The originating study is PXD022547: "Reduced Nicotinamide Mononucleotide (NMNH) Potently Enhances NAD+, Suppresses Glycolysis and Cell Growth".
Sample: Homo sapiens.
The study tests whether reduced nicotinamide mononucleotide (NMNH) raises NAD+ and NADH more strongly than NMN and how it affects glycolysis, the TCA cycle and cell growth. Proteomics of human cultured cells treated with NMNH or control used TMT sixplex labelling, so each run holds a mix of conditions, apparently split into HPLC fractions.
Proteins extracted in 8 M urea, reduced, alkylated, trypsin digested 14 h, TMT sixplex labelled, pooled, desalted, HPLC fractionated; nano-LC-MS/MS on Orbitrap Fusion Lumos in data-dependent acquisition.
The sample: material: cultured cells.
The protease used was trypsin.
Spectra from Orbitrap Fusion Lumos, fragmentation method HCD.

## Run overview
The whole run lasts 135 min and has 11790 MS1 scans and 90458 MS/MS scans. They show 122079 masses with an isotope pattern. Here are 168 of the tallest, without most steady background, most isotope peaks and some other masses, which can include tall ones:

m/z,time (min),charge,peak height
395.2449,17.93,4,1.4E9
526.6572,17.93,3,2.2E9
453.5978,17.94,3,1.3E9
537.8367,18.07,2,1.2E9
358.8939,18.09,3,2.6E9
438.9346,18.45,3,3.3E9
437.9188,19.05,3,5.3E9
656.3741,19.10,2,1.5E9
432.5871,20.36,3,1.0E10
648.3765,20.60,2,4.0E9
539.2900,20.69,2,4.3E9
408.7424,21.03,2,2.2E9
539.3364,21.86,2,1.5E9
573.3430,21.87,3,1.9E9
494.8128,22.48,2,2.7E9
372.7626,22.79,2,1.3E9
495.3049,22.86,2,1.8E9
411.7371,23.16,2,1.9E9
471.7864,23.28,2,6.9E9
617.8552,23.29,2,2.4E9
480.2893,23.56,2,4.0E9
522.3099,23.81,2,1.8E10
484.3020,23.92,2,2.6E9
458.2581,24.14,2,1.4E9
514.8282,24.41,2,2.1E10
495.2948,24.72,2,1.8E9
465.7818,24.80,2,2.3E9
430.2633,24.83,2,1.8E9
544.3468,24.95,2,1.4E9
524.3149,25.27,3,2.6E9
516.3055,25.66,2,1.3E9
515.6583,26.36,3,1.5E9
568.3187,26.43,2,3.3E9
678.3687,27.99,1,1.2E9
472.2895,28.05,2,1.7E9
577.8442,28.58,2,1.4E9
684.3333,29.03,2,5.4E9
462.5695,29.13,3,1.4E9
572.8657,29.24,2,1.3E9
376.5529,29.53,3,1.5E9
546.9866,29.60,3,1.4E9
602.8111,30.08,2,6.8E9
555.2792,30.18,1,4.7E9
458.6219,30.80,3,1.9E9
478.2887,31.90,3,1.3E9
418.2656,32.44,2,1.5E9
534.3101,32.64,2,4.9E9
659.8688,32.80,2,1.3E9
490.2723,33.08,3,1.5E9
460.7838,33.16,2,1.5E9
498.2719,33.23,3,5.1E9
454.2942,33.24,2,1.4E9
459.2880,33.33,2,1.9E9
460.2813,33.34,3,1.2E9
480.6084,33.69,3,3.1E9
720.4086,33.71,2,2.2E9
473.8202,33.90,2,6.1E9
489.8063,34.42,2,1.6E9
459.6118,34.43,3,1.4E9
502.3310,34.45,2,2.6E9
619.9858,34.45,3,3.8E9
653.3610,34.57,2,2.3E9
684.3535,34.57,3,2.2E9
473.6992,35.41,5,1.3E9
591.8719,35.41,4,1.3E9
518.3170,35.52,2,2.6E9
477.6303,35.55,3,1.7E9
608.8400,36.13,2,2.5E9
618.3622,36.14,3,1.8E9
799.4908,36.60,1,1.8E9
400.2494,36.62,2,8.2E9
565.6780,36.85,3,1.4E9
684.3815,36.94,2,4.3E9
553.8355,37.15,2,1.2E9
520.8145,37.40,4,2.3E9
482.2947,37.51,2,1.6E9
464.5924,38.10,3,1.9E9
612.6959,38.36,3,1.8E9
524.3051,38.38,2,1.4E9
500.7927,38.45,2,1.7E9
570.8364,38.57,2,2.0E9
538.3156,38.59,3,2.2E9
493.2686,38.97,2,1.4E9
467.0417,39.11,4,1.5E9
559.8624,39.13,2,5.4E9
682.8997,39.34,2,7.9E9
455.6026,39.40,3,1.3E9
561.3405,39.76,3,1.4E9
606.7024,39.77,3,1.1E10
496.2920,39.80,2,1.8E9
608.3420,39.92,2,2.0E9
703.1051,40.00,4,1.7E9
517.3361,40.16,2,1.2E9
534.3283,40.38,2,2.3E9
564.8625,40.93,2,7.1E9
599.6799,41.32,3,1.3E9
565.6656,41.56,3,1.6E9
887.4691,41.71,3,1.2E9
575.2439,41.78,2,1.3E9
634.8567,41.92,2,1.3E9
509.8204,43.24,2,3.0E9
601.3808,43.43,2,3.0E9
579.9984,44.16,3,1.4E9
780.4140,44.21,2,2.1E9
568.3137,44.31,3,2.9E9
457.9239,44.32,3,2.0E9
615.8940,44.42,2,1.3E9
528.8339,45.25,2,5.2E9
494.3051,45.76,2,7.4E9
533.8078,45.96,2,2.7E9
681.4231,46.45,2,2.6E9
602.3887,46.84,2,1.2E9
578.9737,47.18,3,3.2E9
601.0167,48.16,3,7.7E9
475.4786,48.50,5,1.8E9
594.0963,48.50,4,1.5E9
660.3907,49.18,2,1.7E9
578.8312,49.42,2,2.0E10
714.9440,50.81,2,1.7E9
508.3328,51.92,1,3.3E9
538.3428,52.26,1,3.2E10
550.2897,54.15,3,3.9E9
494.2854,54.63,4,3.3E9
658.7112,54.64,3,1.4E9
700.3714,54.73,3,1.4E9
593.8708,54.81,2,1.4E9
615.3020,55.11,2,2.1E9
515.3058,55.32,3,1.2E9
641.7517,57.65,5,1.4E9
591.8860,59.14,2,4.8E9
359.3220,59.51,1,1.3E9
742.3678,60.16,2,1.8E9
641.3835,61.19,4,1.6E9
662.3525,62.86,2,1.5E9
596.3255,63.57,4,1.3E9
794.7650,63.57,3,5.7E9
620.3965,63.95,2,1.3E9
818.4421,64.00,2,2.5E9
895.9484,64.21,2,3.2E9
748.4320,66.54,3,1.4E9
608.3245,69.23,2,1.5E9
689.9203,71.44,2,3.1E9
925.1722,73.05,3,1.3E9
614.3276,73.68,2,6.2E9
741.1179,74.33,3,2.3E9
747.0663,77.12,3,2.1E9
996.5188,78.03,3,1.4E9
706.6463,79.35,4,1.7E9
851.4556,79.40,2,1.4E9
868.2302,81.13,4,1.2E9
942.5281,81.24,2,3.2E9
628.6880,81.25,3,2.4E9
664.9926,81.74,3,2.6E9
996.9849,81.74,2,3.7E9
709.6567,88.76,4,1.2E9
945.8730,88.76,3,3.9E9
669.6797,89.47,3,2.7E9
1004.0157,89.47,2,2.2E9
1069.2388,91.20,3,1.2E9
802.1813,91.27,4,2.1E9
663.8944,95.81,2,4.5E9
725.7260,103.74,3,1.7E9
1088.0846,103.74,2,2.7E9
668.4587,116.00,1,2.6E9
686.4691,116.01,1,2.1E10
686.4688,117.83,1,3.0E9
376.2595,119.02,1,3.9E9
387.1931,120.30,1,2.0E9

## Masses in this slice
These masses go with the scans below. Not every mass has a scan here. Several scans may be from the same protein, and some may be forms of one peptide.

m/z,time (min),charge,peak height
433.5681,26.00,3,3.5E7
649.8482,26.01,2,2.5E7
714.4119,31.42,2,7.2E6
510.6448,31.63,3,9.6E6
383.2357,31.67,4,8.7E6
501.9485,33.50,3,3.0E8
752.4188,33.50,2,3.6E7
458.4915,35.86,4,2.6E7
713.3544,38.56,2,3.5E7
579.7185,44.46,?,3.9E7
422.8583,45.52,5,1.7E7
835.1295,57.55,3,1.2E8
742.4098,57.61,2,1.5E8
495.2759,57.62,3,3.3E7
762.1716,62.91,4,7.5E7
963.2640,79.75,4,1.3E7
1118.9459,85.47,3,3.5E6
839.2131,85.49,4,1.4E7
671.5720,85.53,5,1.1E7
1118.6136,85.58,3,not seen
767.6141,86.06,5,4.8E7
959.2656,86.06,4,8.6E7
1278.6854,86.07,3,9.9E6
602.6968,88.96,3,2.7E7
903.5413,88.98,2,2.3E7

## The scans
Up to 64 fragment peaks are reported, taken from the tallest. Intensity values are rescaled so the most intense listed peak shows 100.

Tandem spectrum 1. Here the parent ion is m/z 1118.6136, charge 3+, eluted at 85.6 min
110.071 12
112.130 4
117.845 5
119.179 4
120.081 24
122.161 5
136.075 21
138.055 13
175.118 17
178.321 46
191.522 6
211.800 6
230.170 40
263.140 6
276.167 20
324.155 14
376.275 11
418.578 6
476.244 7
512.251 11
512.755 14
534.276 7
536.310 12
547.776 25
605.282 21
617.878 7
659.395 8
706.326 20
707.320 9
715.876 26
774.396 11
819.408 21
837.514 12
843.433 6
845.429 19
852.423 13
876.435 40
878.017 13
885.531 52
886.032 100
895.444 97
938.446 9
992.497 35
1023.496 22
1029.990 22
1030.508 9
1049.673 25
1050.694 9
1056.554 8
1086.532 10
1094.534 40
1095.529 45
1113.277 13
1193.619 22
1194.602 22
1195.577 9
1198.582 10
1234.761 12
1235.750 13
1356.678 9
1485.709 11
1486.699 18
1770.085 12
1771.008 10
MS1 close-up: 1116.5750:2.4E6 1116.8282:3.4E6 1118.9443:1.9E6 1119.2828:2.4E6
Leading candidate: [TMT6plex]-DMETIGFAVYEVPPELVGQPAVHLK[TMT6plex]R
How sure: very high
Marked peaks: imm. H (110.071); imm. F (120.081); imm. Y (136.075); y1 (175.118); intact tag (230.170); internal PPE (324.155); b2 (476.244); internal PPELV (536.310); b3 (605.282); y9++ (617.878); b4 (706.326); b5 (819.408); b6 (876.435); y14++ (885.531); y14++ isotope (886.032); b7 (1023.496); y7 (1049.673); b8 (1094.534); b8 isotope (1095.529); b9 (1193.619); y9 (1234.761); b10 (1356.678); b11 (1485.709); y14 (1770.085)

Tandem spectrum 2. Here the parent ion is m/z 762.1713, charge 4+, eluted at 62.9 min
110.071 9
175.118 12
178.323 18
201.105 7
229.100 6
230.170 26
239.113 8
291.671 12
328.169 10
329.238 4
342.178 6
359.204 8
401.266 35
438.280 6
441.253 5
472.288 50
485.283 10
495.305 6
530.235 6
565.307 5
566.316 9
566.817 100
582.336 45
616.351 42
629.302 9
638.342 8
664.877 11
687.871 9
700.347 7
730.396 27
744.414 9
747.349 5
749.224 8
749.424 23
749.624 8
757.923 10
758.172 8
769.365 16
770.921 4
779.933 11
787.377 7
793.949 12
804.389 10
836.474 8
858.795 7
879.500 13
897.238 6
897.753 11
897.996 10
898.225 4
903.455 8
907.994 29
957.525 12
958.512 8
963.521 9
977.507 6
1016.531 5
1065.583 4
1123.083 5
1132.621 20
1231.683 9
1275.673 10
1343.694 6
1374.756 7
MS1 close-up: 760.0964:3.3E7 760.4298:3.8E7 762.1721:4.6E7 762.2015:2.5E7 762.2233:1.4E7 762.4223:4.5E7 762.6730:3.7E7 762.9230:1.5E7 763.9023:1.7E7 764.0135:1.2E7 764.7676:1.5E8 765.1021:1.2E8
Leading candidate: [TMT6plex]-VK[TMT6plex]DSEDVPMVLVGNK[TMT6plex]C[Carbamidomethyl]DLPSR
How sure: very high
Marked peaks: y1 (175.118); internal PM-CO (201.105); internal PM (229.100); intact tag (230.170); internal VPM (328.169); b1 (329.238); y3-NH3 (342.178); y3 (359.204); b3++ (401.266); internal PMVL (441.253); y4 (472.288); b6++ (566.817); b7++ (616.351); y9++ (638.342); b8++ (664.877); y10++ (687.871); b9++ (730.396); y11++ (744.414); y6 (747.349); precursor-NH3++++ (757.923); precursor-NH3++++ isotope (758.172); b10-H2O++ (770.921); b10++ (779.933); y12++ (793.949); b11++ (836.474); b17+++ (858.795); y14++ (907.994); y15++ (957.525); y18++ (1123.083); b6 (1132.621); b7 (1231.683); y9 (1275.673)

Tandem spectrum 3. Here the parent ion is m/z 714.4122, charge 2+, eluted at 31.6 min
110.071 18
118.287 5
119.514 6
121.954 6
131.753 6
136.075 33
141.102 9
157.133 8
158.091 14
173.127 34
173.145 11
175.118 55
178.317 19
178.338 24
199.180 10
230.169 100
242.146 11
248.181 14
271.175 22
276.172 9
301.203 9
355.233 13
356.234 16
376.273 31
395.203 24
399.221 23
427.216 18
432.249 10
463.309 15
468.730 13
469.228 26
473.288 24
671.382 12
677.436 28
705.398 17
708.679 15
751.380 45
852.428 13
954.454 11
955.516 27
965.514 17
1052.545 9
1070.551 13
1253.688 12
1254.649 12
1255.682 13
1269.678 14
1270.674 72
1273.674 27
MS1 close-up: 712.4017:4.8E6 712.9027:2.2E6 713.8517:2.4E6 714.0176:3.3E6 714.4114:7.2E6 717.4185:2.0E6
Leading candidate: K[TMT6plex]DYDTLSK[TMT6plex]
How sure: low
Other contenders: [TMT6plex]-KDYDTLSK[TMT6plex], very low
Marked peaks, assuming the first: imm. Y (136.075); intact tag (230.169); y1 (376.273); y2 (463.309); b2 (473.288); y4 (677.436); precursor-H2O++ (705.398); b4 (751.380); b5 (852.428); y6 (955.516); b6 (965.514); b7 (1052.545); y7 (1070.551)

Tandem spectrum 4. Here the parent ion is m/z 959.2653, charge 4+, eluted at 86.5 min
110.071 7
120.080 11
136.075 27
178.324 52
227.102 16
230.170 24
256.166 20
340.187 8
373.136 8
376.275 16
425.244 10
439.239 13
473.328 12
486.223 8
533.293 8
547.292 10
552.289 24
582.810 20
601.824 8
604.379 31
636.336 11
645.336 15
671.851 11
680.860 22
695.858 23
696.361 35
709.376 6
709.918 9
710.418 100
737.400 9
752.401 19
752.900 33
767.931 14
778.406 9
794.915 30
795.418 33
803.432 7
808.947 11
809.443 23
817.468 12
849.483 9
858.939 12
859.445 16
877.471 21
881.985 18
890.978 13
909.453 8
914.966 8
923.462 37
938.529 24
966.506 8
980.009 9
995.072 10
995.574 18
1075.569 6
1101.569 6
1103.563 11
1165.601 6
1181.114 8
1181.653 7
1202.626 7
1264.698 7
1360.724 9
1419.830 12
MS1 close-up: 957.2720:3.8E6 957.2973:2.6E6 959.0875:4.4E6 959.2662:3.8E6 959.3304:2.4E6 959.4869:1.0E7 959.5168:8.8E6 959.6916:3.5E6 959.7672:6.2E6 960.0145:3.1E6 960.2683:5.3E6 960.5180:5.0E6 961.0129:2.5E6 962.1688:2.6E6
Leading candidate: [TMT6plex]-RDNYVPEVSALDQEIIEVDPDTK[TMT6plex]EMLK[TMT6plex]
How sure: very high
Marked peaks: imm. Y (136.075); internal PE (227.102); intact tag (230.170); internal DQE (373.136); y1 (376.275); b5++ (439.239); internal LDQE (486.223); b7++ (552.289); b8++ (601.824); y6++ (604.379); b9-H2O++ (636.336); b9++ (645.336); b10-H2O++ (671.851); b10++ (680.860); y8++ (710.418); b11++ (737.400); y9++ (767.931); b4 (778.406); b12++ (794.915); b12++ isotope (795.418); y10-NH3++ (808.947); y10++ (817.468); a5 (849.483); b13++ (858.939); b13++ isotope (859.445); b5 (877.471); y11++ (881.985); b14++ (923.462); y12++ (938.529); b15++ (980.009); y13++ (995.072); y13++ isotope (995.574); a7 (1075.569); b7 (1103.563); b8 (1202.626); y18-NH3++ (1264.698); b10 (1360.724); y8 (1419.830)

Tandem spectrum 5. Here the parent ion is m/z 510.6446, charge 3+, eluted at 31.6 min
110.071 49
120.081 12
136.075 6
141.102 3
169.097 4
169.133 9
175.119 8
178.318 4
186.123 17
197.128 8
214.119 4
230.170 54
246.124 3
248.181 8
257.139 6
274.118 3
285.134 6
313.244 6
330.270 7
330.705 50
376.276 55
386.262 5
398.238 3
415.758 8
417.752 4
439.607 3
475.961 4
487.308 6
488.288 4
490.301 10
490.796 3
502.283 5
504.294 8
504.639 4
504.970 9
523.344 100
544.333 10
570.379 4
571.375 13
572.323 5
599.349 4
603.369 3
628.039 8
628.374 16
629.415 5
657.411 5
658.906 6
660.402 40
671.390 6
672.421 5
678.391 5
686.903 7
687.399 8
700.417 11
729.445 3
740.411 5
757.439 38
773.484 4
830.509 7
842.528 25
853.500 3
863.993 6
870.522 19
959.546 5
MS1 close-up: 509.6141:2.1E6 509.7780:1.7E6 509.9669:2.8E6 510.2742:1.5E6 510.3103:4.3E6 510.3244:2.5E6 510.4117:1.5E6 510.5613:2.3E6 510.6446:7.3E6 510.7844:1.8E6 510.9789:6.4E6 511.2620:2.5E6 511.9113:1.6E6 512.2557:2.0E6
Leading candidate: NVK[TMT6plex]EGIHFK[TMT6plex]
How sure: very high
Marked peaks: imm. H (110.071); imm. F (120.081); a2 (186.123); b2 (214.119); intact tag (230.170); internal HF-CO (257.139); internal HF (285.134); y3++ (330.705); y1 (376.276); y5++ (415.758); y7+++ (439.607); internal K[TMT6plex]E (487.308); b7++ (504.294); precursor-H2O+++ (504.639); precursor-NH3+++ (504.970); y2 (523.344); b3 (571.375); internal K[TMT6plex]EGI (657.411); y7++ (658.906); y3 (660.402); a4 (672.421); b4 (700.417); a5 (729.445); b5-NH3 (740.411); b5 (757.439); y4 (773.484); y5 (830.509); a6 (842.528); b6-NH3 (853.500); b6 (870.522); y6 (959.546)

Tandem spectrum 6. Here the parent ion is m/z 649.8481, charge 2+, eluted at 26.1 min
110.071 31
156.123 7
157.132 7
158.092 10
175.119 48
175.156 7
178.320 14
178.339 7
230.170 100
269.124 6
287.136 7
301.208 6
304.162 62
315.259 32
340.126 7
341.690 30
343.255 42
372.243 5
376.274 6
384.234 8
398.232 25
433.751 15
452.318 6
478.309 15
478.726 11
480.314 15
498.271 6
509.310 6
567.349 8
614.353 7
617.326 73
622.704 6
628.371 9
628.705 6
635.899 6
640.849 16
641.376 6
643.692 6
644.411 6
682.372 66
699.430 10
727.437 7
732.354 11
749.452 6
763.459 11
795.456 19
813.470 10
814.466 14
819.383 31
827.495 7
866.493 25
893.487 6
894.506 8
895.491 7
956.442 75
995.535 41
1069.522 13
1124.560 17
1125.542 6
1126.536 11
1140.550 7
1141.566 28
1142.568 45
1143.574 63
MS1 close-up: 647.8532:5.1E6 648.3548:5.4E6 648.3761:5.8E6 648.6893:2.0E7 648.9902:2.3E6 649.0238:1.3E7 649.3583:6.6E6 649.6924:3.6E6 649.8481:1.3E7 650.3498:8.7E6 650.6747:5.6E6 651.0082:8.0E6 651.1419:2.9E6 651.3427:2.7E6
Leading candidate: [TMT6plex]-IHSDLAEER
How sure: very high
Marked peaks: imm. H (110.071); y1-NH3 (158.092); y1 (175.119); intact tag (230.170); y2-NH3 (287.136); y2 (304.162); a1 (315.259); internal HSD (340.126); b4++ (341.690); b1 (343.255); b5++ (398.232); b6++ (433.751); a2 (452.318); y8++ (478.726); b2 (480.314); b7++ (498.271); b3 (567.349); y5 (617.326); precursor-H2O++ (640.849); b4 (682.372); y6 (732.354); b5 (795.456); y7 (819.383); b6 (866.493); y8 (956.442); b7 (995.535)

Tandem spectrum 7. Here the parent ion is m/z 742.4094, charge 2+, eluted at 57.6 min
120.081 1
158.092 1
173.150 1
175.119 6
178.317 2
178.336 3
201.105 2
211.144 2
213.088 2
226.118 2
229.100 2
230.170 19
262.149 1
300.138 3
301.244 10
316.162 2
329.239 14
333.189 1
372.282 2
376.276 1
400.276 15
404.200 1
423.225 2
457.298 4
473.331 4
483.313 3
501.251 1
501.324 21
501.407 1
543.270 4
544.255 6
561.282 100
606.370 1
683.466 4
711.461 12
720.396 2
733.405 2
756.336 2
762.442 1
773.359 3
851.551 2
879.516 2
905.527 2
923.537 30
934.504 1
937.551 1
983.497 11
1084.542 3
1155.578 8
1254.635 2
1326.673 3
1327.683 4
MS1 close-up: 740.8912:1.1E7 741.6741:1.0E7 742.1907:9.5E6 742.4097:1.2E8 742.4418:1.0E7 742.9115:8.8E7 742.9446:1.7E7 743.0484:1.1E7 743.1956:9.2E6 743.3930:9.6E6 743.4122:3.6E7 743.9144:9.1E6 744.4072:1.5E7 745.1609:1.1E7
Leading candidate: [TMT6plex]-VATPLPDPMASR
How sure: very high
Marked peaks: y1-NH3 (158.092); y1 (175.119); internal PM-CO (201.105); internal PL (211.144); internal PD (213.088); internal PM (229.100); intact tag (230.170); y2 (262.149); internal PMA (300.138); a1 (301.244); y3-NH3 (316.162); b1 (329.239); y3 (333.189); a2 (372.282); b2 (400.276); internal PLPD (423.225); a3 (473.331); b3-H2O (483.313); b3 (501.324); y5-H2O (543.270); y5-NH3 (544.255); y5 (561.282); a5 (683.466); b5 (711.461); precursor-H2O++ (733.405); y7-NH3 (756.336); y7 (773.359); b7-H2O (905.527); b7 (923.537); y9 (983.497); y10 (1084.542); y11 (1155.578)

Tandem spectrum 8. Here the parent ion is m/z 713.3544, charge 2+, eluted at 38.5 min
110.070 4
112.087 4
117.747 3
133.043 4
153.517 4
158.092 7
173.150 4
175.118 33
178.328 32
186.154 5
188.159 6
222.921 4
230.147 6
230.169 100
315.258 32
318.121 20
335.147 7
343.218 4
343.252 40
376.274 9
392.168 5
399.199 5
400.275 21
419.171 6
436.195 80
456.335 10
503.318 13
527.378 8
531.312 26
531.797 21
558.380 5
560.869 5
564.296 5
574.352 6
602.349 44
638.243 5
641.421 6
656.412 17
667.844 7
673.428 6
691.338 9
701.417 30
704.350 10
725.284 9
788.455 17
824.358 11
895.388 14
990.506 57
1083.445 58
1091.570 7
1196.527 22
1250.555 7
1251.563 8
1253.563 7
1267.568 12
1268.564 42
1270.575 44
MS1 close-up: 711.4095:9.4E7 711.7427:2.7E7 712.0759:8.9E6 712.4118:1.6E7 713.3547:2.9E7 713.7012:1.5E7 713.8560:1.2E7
Leading candidate: [TMT6plex]-LGMAVSSDTC[Carbamidomethyl]R
How sure: very high
Marked peaks: imm. R-NH3 (112.087); imm. C(cam) (133.043); y1-NH3 (158.092); y1 (175.118); intact tag (230.169); a1 (315.258); y2-NH3 (318.121); y2 (335.147); b1 (343.252); b2 (400.275); y3-NH3 (419.171); y3 (436.195); a3 (503.318); b3 (531.312); a4 (574.352); b4 (602.349); b5 (701.417); precursor-H2O++ (704.350); y6 (725.284); b6 (788.455); y7 (824.358); y8 (895.388); b8 (990.506); y10 (1083.445)

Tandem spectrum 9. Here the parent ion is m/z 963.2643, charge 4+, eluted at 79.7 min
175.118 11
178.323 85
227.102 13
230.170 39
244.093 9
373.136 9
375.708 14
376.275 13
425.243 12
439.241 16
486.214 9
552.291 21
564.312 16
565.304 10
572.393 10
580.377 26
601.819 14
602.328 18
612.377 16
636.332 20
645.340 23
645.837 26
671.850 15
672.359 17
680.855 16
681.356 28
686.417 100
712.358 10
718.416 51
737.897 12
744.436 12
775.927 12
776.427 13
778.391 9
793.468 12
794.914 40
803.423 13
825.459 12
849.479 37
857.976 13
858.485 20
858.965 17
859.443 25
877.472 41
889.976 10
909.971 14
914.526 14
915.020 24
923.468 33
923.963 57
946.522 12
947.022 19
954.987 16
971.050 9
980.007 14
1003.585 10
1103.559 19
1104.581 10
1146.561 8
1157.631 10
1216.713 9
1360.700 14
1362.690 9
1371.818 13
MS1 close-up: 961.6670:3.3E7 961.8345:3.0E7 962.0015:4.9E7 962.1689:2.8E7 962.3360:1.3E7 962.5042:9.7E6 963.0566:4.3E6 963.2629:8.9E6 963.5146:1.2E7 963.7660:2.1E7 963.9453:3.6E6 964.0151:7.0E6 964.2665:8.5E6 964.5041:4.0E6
Against scan 4, this peptide measures about 16.00 Da heavier. Recurring here: that scan's b8++, b9++, b10, b10++, b12++, b14++, b15++ and y1. Shifted by that mass, divided by the ion's charge: that scan's y6++ to 612.377, y8++ to 718.416, y9++ to 775.927, y10++ to 825.459, y11++ to 889.976.
Leading candidate: [TMT6plex]-RDNYVPEVSALDQEIIEVDPDTK[TMT6plex]EM[Oxidation]LK[TMT6plex]
How sure: very high
Marked peaks: intact tag (230.170); internal DQE (373.136); y1 (376.275); b5++ (439.241); b7++ (552.291); y3-CH4SO (572.393); y6-CH4SO++ (580.377); b8++ (601.819); y6++ (612.377); b9-H2O++ (636.332); b9++ (645.340); b9++ isotope (645.837); b10-H2O++ (671.850); b10++ (680.855); y8-CH4SO++ (686.417); y8++ (718.416); y9++ (775.927); y9++ isotope (776.427); b4 (778.391); b12++ (794.914); y10++ (825.459); a5 (849.479); b5 (877.472); y11++ (889.976); y12-CH4SO++ (914.526); y12-CH4SO++ isotope (915.020); b14++ (923.468); b14++ isotope (923.963); y12++ (946.522); y12++ isotope (947.022); b15++ (980.007); b7 (1103.559); b10 (1360.700); y8-CH4SO (1371.818)

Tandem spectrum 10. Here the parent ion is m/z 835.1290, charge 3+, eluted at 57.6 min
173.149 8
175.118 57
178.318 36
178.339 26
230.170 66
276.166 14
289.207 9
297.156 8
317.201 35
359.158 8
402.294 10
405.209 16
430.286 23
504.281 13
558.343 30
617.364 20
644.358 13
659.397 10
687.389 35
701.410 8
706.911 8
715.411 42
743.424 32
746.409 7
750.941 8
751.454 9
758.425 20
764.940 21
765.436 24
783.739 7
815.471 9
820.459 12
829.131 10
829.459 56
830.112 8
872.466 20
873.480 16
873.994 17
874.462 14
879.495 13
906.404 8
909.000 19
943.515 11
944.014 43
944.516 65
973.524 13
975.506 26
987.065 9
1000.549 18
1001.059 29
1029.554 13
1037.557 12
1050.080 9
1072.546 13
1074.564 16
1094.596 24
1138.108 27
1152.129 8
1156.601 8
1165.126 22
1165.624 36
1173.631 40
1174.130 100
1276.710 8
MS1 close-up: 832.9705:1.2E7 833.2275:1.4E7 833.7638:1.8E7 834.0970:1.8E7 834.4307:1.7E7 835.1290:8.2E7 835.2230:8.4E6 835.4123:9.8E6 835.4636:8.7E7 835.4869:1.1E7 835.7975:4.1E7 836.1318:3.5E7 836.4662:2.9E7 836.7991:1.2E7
Leading candidate: [TMT6plex]-SLQEANAEK[TMT6plex]VTQEIVTER
How sure: very high
Marked peaks: y1 (175.118); intact tag (230.170); a1 (289.207); b1 (317.201); internal TQE (359.158); a2 (402.294); y3 (405.209); b2 (430.286); y4 (504.281); b3 (558.343); y5 (617.364); b4 (687.389); b9++ (715.411); y6 (746.409); b5 (758.425); b10++ (764.940); b10++ isotope (765.436); b11++ (815.471); precursor-H2O+++ (829.131); precursor-NH3+++ (829.459); b6 (872.466); y13++ (873.480); y7 (874.462); b12++ (879.495); y14++ (909.000); b7 (943.515); b13++ (944.014); b13++ isotope (944.516); y15++ (973.524); y8 (975.506); b14++ (1000.549); b14++ isotope (1001.059); y16++ (1037.557); b15++ (1050.080); b8 (1072.546); y9 (1074.564); b17-NH3++ (1156.601); b17++ (1165.126); b17++ isotope (1165.624)

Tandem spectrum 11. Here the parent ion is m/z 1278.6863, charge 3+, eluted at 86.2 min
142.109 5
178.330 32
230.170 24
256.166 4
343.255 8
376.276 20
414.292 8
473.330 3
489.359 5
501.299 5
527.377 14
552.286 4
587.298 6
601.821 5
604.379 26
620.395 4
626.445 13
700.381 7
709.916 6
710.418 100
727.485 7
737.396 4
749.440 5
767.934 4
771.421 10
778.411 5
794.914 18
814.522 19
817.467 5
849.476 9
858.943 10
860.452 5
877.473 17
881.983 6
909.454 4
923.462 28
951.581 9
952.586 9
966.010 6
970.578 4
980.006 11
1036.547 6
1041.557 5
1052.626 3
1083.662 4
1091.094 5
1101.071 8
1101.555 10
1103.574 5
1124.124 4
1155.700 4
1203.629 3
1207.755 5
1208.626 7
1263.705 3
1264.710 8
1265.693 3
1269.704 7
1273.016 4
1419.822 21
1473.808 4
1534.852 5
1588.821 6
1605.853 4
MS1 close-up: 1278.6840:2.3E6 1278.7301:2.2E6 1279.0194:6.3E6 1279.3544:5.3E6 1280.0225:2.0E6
The same neutral mass as scan 4, in a different charge state and at about the same time. The peaks in common include scan 4's b15++, y1, y6++, y8, y8++, y9++, y10++ and y11++.
Leading candidate: [TMT6plex]-RDNYVPEVSALDQEIIEVDPDTK[TMT6plex]EMLK[TMT6plex]
How sure: very high
Marked peaks: intact tag (230.170); y1 (376.276); y2 (489.359); b2 (501.299); b7++ (552.286); b8++ (601.821); y6++ (604.379); y3 (620.395); y8++ (710.418); b11++ (737.396); y4 (749.440); y9++ (767.934); b4 (778.411); b12++ (794.914); y10++ (817.467); a5 (849.476); b13++ (858.943); b5-NH3 (860.452); b5 (877.473); y11++ (881.983); b14++ (923.462); b15++ (980.006); b16++ (1036.547); b17++ (1101.071); b7 (1103.574); y6 (1207.755); precursor-NH3+++ (1273.016); y8 (1419.822); b11 (1473.808); y9 (1534.852); b12 (1588.821)

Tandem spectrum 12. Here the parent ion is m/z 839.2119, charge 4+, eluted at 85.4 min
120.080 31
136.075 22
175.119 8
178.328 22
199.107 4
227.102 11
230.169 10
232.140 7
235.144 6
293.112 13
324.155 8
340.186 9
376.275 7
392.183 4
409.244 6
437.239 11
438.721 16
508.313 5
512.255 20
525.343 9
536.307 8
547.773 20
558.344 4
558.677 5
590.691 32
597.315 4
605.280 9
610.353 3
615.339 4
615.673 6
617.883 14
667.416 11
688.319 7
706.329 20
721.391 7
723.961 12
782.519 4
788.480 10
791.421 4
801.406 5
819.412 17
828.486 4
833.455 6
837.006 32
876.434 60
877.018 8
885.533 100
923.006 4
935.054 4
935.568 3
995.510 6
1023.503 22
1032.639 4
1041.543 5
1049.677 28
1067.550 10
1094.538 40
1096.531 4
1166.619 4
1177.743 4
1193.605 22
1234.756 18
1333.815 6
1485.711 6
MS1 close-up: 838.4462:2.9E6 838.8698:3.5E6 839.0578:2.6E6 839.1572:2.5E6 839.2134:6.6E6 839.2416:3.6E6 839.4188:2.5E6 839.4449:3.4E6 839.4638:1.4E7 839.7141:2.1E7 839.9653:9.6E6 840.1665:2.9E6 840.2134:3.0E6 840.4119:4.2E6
Same neutral mass as scan 1, at another charge and at about the same time. The peaks in common include that scan's b8, b9, b11, y1, y7, y9, y9++ and y14++.
Leading candidate: [TMT6plex]-DMETIGFAVYEVPPELVGQPAVHLK[TMT6plex]R
How sure: very high
Marked peaks: imm. F (120.080); imm. Y (136.075); y1 (175.119); internal PE-CO (199.107); internal PE (227.102); intact tag (230.169); internal YE (293.112); internal PPE (324.155); internal PEL (340.186); internal VYE (392.183); internal PPEL (437.239); y7++ (525.343); internal PPELV (536.307); y13+++ (558.344); y13+++ isotope (558.677); y14+++ (590.691); b3 (605.280); y9++ (617.883); y10++ (667.416); b4-H2O (688.319); b4 (706.329); y11++ (723.961); y4 (782.519); y12++ (788.480); a5 (791.421); b5-H2O (801.406); b5 (819.412); y13-NH3++ (828.486); y13++ (837.006); b6 (876.434); y14-NH3++ (877.018); y14++ (885.533); a7 (995.510); b7 (1023.503); y7 (1049.677); b8 (1094.538); y8 (1177.743); b9 (1193.605); y9 (1234.756); y10 (1333.815); b11 (1485.711)

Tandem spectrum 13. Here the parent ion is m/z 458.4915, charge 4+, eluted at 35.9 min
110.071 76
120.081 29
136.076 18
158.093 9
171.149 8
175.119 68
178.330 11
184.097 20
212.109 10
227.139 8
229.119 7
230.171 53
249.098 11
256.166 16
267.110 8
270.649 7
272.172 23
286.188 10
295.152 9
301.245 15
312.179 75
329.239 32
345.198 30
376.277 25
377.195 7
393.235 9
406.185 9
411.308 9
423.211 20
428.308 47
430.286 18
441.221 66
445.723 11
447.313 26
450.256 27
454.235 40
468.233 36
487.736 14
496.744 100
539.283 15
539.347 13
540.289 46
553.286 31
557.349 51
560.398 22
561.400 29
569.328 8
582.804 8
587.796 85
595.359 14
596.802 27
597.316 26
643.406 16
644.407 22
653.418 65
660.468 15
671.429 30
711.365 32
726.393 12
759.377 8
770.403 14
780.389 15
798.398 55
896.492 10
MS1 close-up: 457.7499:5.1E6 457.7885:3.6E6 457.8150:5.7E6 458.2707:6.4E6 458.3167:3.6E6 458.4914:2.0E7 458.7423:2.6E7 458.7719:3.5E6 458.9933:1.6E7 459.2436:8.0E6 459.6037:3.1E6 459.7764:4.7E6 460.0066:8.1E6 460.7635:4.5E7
Leading candidate: [TMT6plex]-YGFNSHGLSVVEHR
How sure: very high
Marked peaks: imm. H (110.071); imm. F (120.081); imm. Y (136.076); y1-NH3 (158.093); y1 (175.119); y3-H2O++ (212.109); internal VE (229.119); intact tag (230.171); internal EH-H2O (249.098); internal EH (267.110); y4++ (270.649); y2-NH3 (295.152); y2 (312.179); b1 (393.235); y3-H2O (423.211); y3 (441.221); b2 (450.256); precursor-NH3++++ (454.235); b6++ (468.233); b7-H2O++ (487.736); b7++ (496.744); y4 (540.289); b8++ (553.286); a3 (569.328); b9-H2O++ (587.796); b9++ (596.802); b4 (711.365); y6 (726.393); a5 (770.403); b5-H2O (780.389); b5 (798.398); y8 (896.492)

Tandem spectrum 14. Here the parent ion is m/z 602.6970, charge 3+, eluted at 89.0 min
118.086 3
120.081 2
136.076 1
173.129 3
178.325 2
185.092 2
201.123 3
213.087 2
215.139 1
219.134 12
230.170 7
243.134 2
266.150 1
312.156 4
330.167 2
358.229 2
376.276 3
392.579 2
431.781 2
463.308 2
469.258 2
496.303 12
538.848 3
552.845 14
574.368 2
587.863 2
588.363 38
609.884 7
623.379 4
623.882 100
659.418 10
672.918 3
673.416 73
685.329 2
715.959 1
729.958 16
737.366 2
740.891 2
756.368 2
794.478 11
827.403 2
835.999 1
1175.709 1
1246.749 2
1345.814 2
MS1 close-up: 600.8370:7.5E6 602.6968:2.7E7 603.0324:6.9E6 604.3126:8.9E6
Leading candidate: [TMT6plex]-QFK[TMT6plex]EIAAVIETV
How sure: very high
Marked peaks: y1 (118.086); imm. F (120.081); y2-H2O (201.123); internal EI-CO (215.139); y2 (219.134); intact tag (230.170); internal EI (243.134); y3-H2O (330.167); b1 (358.229); b3++ (431.781); b4++ (496.303); b5++ (552.845); b6++ (588.363); b7++ (623.882); b8++ (673.416); b9++ (729.958); b10++ (794.478); b11-H2O++ (835.999); b6 (1175.709); b7 (1246.749); b8 (1345.814)

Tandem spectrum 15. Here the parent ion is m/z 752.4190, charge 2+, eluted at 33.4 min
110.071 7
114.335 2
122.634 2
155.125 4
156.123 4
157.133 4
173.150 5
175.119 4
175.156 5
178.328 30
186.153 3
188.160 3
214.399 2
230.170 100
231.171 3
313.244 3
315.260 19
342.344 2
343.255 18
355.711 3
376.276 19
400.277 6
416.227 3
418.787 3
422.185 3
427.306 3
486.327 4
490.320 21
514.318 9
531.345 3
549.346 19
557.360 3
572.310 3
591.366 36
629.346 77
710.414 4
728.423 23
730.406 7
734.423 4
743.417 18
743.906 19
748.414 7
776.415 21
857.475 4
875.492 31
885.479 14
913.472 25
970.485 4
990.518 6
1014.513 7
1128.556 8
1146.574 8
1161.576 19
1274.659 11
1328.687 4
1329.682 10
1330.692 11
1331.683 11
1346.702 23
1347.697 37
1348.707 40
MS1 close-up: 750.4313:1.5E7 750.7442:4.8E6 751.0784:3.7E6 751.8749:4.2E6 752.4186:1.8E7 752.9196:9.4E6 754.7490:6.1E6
Leading candidate: [TMT6plex]-LGNDFHTNK[TMT6plex]
How sure: very high
Marked peaks: imm. H (110.071); intact tag (230.170); a1 (315.260); b1 (343.255); y4-H2O++ (355.711); y1 (376.276); b2 (400.277); a3 (486.327); y2 (490.320); b3 (514.318); y3 (591.366); b4 (629.346); y4-H2O (710.414); y4 (728.423); precursor-H2O++ (743.417); precursor-NH3++ (743.906); a5 (748.414); b5 (776.415); y5-H2O (857.475); y5 (875.492); a6 (885.479); b6 (913.472); y6 (990.518); b7 (1014.513); b8 (1128.556); y8 (1161.576)

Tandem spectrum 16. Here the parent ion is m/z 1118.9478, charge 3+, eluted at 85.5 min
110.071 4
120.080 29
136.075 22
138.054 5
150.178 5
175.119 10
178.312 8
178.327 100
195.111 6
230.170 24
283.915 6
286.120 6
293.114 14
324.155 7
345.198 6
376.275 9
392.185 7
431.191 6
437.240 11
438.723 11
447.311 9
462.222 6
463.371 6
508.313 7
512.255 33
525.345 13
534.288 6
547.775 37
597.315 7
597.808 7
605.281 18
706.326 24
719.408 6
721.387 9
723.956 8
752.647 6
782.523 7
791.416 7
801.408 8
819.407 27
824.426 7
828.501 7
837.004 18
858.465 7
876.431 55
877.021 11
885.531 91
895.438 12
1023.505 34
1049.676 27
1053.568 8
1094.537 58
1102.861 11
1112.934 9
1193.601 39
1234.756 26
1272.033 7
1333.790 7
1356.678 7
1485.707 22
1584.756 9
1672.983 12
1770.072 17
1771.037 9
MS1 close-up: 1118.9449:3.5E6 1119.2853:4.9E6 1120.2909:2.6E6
Leading candidate: [TMT6plex]-DMETIGFAVYEVPPELVGQPAVHLK[TMT6plex]R with an M+1 precursor
How sure: very high
Marked peaks: imm. H (110.071); imm. F (120.080); imm. Y (136.075); y1 (175.119); internal PP (195.111); intact tag (230.170); internal YE (293.114); internal PPE (324.155); b1 (345.198); internal PPEL (437.240); y7++ (525.345); b3 (605.281); b4 (706.326); y11++ (723.956); y4 (782.523); a5 (791.416); b5-H2O (801.408); b5 (819.407); y13-NH3++ (828.501); y13++ (837.004); b6 (876.431); y14-NH3++ (877.021); y14++ (885.531); b7 (1023.505); y7 (1049.676); b8 (1094.537); precursor-NH3+++ (1112.934); b9 (1193.601); y9 (1234.756); b10 (1356.678); b11 (1485.707); b12 (1584.756); y13 (1672.983); y14 (1770.072)

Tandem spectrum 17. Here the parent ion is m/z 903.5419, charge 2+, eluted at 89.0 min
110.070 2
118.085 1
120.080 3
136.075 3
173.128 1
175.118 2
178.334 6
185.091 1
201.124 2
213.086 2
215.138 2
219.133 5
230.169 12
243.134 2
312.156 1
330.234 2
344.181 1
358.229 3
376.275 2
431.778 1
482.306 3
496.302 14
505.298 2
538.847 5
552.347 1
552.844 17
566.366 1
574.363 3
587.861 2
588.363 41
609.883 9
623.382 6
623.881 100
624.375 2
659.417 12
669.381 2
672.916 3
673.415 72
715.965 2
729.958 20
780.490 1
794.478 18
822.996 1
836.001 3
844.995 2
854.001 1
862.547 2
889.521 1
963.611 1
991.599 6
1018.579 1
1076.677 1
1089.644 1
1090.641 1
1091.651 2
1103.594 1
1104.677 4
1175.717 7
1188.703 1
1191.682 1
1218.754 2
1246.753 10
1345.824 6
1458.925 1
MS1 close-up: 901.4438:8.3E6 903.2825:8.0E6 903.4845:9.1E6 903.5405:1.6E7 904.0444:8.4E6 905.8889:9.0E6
The same neutral mass as scan 14, at another charge and at about the same time. Shared peaks include that scan's b7, b7++, b8, b8++, b9++, b10++, y1 and y2.
Leading candidate: [TMT6plex]-QFK[TMT6plex]EIAAVIETV
How sure: very high
Marked peaks: y1 (118.085); imm. F (120.080); y2-H2O (201.124); internal EI-CO (215.138); y2 (219.133); intact tag (230.169); internal EI (243.134); a1 (330.234); internal IET (344.181); b1 (358.229); b2 (505.298); b6++ (588.363); b7++ (623.881); b8++ (673.415); b9++ (729.958); b10++ (794.478); b11-H2O++ (836.001); b11++ (844.995); b3 (862.547); b4 (991.599); b5 (1104.677); b6 (1175.717); a7 (1218.754); b7 (1246.753); b8 (1345.824)

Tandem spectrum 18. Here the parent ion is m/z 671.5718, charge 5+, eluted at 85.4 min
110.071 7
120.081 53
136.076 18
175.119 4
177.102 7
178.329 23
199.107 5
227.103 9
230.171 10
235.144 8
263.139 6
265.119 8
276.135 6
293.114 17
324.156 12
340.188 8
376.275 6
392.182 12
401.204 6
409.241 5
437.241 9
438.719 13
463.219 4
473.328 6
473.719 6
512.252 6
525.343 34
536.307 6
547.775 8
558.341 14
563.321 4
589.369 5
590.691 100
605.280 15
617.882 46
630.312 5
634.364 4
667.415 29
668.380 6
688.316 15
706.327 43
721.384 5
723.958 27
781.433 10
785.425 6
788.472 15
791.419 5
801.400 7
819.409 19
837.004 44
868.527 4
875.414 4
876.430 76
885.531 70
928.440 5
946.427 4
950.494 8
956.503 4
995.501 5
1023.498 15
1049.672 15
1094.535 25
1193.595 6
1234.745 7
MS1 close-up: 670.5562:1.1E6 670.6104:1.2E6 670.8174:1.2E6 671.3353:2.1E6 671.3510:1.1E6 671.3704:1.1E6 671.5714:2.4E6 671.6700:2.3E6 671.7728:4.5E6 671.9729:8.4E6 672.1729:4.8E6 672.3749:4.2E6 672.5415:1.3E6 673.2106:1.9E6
Same neutral mass as scan 1, in a different charge state and at about the same time. Shared peaks include that scan's b7, b8, b9, y1, y7, y9, y9++ and y14++.
Leading candidate: [TMT6plex]-DMETIGFAVYEVPPELVGQPAVHLK[TMT6plex]R
How sure: very high
Marked peaks: imm. H (110.071); imm. F (120.081); imm. Y (136.076); y1 (175.119); internal PE-CO (199.107); internal PE (227.103); intact tag (230.171); internal VY-CO (235.144); internal VY (263.139); internal YE-CO (265.119); internal GFA (276.135); internal YE (293.114); internal PPE (324.156); internal PEL (340.188); internal VYE (392.182); internal ETIG (401.204); internal PPEL (437.241); internal AVYE (463.219); y7++ (525.343); internal PPELV (536.307); y13+++ (558.341); y8++ (589.369); y14+++ (590.691); b3 (605.280); y9++ (617.882); y10++ (667.415); b4-H2O (688.316); b4 (706.327); y11++ (723.958); y12++ (788.472); a5 (791.419); b5-H2O (801.400); b5 (819.409); y13++ (837.004); b6 (876.430); y14++ (885.531); a7 (995.501); b7 (1023.498); y7 (1049.672); b8 (1094.535); b9 (1193.595); y9 (1234.745)

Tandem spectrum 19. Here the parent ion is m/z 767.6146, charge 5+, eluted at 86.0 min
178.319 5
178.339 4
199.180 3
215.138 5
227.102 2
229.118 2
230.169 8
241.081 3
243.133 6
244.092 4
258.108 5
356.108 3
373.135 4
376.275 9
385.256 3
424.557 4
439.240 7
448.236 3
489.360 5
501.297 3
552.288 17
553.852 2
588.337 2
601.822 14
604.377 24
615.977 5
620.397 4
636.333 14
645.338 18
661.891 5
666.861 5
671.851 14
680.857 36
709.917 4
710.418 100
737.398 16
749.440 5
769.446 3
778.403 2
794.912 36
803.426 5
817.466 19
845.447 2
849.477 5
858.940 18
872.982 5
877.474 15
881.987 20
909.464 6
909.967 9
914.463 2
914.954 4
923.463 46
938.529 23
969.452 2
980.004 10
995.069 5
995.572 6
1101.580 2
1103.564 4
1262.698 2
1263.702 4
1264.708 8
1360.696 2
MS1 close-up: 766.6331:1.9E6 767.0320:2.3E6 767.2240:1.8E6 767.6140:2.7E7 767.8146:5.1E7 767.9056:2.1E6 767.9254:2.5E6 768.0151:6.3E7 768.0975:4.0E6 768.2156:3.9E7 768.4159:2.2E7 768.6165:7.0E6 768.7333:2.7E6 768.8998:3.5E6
Same neutral mass as scan 11, at another charge and at about the same time. Recurring here: scan 11's y1, y2, y3, y4, y6++, y8++, y10++ and y11++.
Leading candidate: [TMT6plex]-RDNYVPEVSALDQEIIEVDPDTK[TMT6plex]EMLK[TMT6plex]
How sure: very high
Marked peaks: internal EI-CO (215.138); internal PE (227.102); internal EV (229.118); intact tag (230.169); internal EI (243.133); internal DQ (244.092); internal QE (258.108); internal DQE (373.135); y1 (376.275); b5++ (439.240); y2 (489.360); b2 (501.297); b7++ (552.288); y5++ (553.852); b8++ (601.822); y6++ (604.377); y3 (620.397); b9-H2O++ (636.333); b9++ (645.338); y7++ (661.891); b10-H2O++ (671.851); b10++ (680.857); y8++ (710.418); b11++ (737.398); y4 (749.440); b4 (778.403); b12++ (794.912); y10++ (817.466); a5 (849.477); b13++ (858.940); y11-H2O++ (872.982); b5 (877.474); y11++ (881.987); b14-H2O++ (914.463); b14-NH3++ (914.954); b14++ (923.463); y12++ (938.529); b15++ (980.004); y13++ (995.069); y13++ isotope (995.572); b7 (1103.564); b10 (1360.696)

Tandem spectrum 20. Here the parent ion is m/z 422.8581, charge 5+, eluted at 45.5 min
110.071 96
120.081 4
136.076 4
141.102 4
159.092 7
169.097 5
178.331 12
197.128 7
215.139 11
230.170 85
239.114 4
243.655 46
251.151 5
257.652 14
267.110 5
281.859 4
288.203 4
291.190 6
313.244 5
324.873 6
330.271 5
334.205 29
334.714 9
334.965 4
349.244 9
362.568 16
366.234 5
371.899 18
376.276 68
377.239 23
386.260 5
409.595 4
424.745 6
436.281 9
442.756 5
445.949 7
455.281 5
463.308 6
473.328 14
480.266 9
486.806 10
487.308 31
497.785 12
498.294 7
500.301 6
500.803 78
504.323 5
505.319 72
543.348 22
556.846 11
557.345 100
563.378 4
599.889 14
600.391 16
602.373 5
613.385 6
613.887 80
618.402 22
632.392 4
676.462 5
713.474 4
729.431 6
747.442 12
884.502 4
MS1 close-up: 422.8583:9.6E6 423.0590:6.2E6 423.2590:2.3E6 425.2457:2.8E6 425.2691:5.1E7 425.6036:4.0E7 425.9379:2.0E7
Leading candidate: [TMT6plex]-FHK[TMT6plex]EIIHELEK[TMT6plex]
How sure: very high
Marked peaks: imm. H (110.071); imm. F (120.081); intact tag (230.170); internal HE-CO (239.114); internal IH (251.151); b2++ (257.652); internal HE (267.110); b3+++ (291.190); b4+++ (334.205); a1 (349.244); b5+++ (371.899); y1 (376.276); b1 (377.239); b6+++ (409.595); b3++ (436.281); y5++ (442.756); b7+++ (455.281); y2-H2O (487.308); b8+++ (498.294); b4++ (500.803); y2 (505.319); b5++ (557.345); y3-H2O (600.391); b6++ (613.887); y3 (618.402); internal K[TMT6plex]EII (713.474); y4-H2O (729.431); y4 (747.442); y5 (884.502)

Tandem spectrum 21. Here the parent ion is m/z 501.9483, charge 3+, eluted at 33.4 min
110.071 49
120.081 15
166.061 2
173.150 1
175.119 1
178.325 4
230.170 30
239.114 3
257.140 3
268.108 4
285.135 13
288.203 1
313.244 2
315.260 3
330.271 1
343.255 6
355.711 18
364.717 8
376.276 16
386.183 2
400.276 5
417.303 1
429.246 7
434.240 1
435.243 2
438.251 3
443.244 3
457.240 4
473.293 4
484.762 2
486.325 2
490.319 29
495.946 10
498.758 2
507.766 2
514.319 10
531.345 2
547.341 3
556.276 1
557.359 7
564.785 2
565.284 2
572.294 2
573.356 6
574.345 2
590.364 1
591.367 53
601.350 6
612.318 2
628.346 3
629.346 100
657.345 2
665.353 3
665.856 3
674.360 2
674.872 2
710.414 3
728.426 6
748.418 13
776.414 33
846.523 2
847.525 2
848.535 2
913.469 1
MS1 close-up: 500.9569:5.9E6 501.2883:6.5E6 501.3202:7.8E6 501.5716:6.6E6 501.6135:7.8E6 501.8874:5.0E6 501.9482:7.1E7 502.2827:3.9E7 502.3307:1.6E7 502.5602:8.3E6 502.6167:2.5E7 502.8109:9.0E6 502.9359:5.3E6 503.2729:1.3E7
Same neutral mass as scan 15, at another charge and at about the same time. Shared peaks include scan 15's b3, b4, b5, b6, y1, y2, y3 and y4.
Leading candidate: [TMT6plex]-LGNDFHTNK[TMT6plex]
How sure: very high
Marked peaks: imm. H (110.071); imm. F (120.081); intact tag (230.170); internal HT (239.114); internal FH-CO (257.140); internal FH (285.135); a1 (315.260); b1 (343.255); y4-H2O++ (355.711); y4++ (364.717); y1 (376.276); internal FHT (386.183); b2 (400.276); y5-H2O++ (429.246); y5++ (438.251); b6++ (457.240); y2-NH3 (473.293); a3 (486.325); y2 (490.319); precursor-H2O+++ (495.946); b7-H2O++ (498.758); b7++ (507.766); b3 (514.319); b8-NH3++ (556.276); b8++ (564.785); b8++ isotope (565.284); y8-H2O++ (572.294); y3-H2O (573.356); y3-NH3 (574.345); y3 (591.367); a4 (601.350); b4-NH3 (612.318); b4 (629.346); y4-H2O (710.414); y4 (728.426); a5 (748.418); b5 (776.414); b6 (913.469)

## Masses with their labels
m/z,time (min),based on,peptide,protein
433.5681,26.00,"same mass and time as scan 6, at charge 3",[TMT6plex]-IHSDLAEER,DSG2
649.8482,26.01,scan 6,[TMT6plex]-IHSDLAEER,DSG2
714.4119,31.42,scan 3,K[TMT6plex]DYDTLSK[TMT6plex] (uncertain),"BAIAP2L1, if the peptide is right"
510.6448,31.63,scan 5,NVK[TMT6plex]EGIHFK[TMT6plex],DSG2
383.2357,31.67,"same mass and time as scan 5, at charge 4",NVK[TMT6plex]EGIHFK[TMT6plex],DSG2
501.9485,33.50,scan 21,[TMT6plex]-LGNDFHTNK[TMT6plex],RPS17
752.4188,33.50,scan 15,[TMT6plex]-LGNDFHTNK[TMT6plex],RPS17
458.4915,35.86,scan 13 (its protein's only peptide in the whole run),[TMT6plex]-YGFNSHGLSVVEHR,DHODH (rests on one peptide)
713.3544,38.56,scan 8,[TMT6plex]-LGMAVSSDTC[Carbamidomethyl]R,COMMD6
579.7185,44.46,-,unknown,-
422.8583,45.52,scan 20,[TMT6plex]-FHK[TMT6plex]EIIHELEK[TMT6plex],BAIAP2L1
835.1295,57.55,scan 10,[TMT6plex]-SLQEANAEK[TMT6plex]VTQEIVTER,DSG2
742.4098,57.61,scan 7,[TMT6plex]-VATPLPDPMASR,DSG2
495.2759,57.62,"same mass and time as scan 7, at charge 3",[TMT6plex]-VATPLPDPMASR,DSG2
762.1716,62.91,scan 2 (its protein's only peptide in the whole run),[TMT6plex]-VK[TMT6plex]DSEDVPMVLVGNK[TMT6plex]C[Carbamidomethyl]DLPSR,KRAS (rests on one peptide)
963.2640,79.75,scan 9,[TMT6plex]-RDNYVPEVSALDQEIIEVDPDTK[TMT6plex]EM[Oxidation]LK[TMT6plex],RPS17
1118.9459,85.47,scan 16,[TMT6plex]-DMETIGFAVYEVPPELVGQPAVHLK[TMT6plex]R with an M+1 precursor,CAPN1
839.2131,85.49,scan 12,[TMT6plex]-DMETIGFAVYEVPPELVGQPAVHLK[TMT6plex]R,CAPN1
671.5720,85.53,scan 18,[TMT6plex]-DMETIGFAVYEVPPELVGQPAVHLK[TMT6plex]R,CAPN1
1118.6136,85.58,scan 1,[TMT6plex]-DMETIGFAVYEVPPELVGQPAVHLK[TMT6plex]R,CAPN1
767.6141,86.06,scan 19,[TMT6plex]-RDNYVPEVSALDQEIIEVDPDTK[TMT6plex]EMLK[TMT6plex],RPS17
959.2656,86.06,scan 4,[TMT6plex]-RDNYVPEVSALDQEIIEVDPDTK[TMT6plex]EMLK[TMT6plex],RPS17
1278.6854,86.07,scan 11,[TMT6plex]-RDNYVPEVSALDQEIIEVDPDTK[TMT6plex]EMLK[TMT6plex],RPS17
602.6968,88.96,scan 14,[TMT6plex]-QFK[TMT6plex]EIAAVIETV,COMMD6
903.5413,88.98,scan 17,[TMT6plex]-QFK[TMT6plex]EIAAVIETV,COMMD6

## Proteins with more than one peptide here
- Scans 4, 9, 11, 15, 19 and 21: 2 peptides of Small ribosomal subunit protein eS17 (RPS17, P08708). These scans cover residues 24-32 and 81-107 of its 135 residues.
- Scans 5, 6, 7 and 10: 4 peptides of Desmoglein-2 (DSG2, Q14126). These scans cover residues 73-81, 381-389, 893-910 and 920-931 of its 1118 residues.
- Scans 8, 14 and 17: 2 peptides of COMM domain-containing protein 6 (COMMD6, Q7Z4G1). These scans cover residues 26-36 and 74-85 of its 85 residues.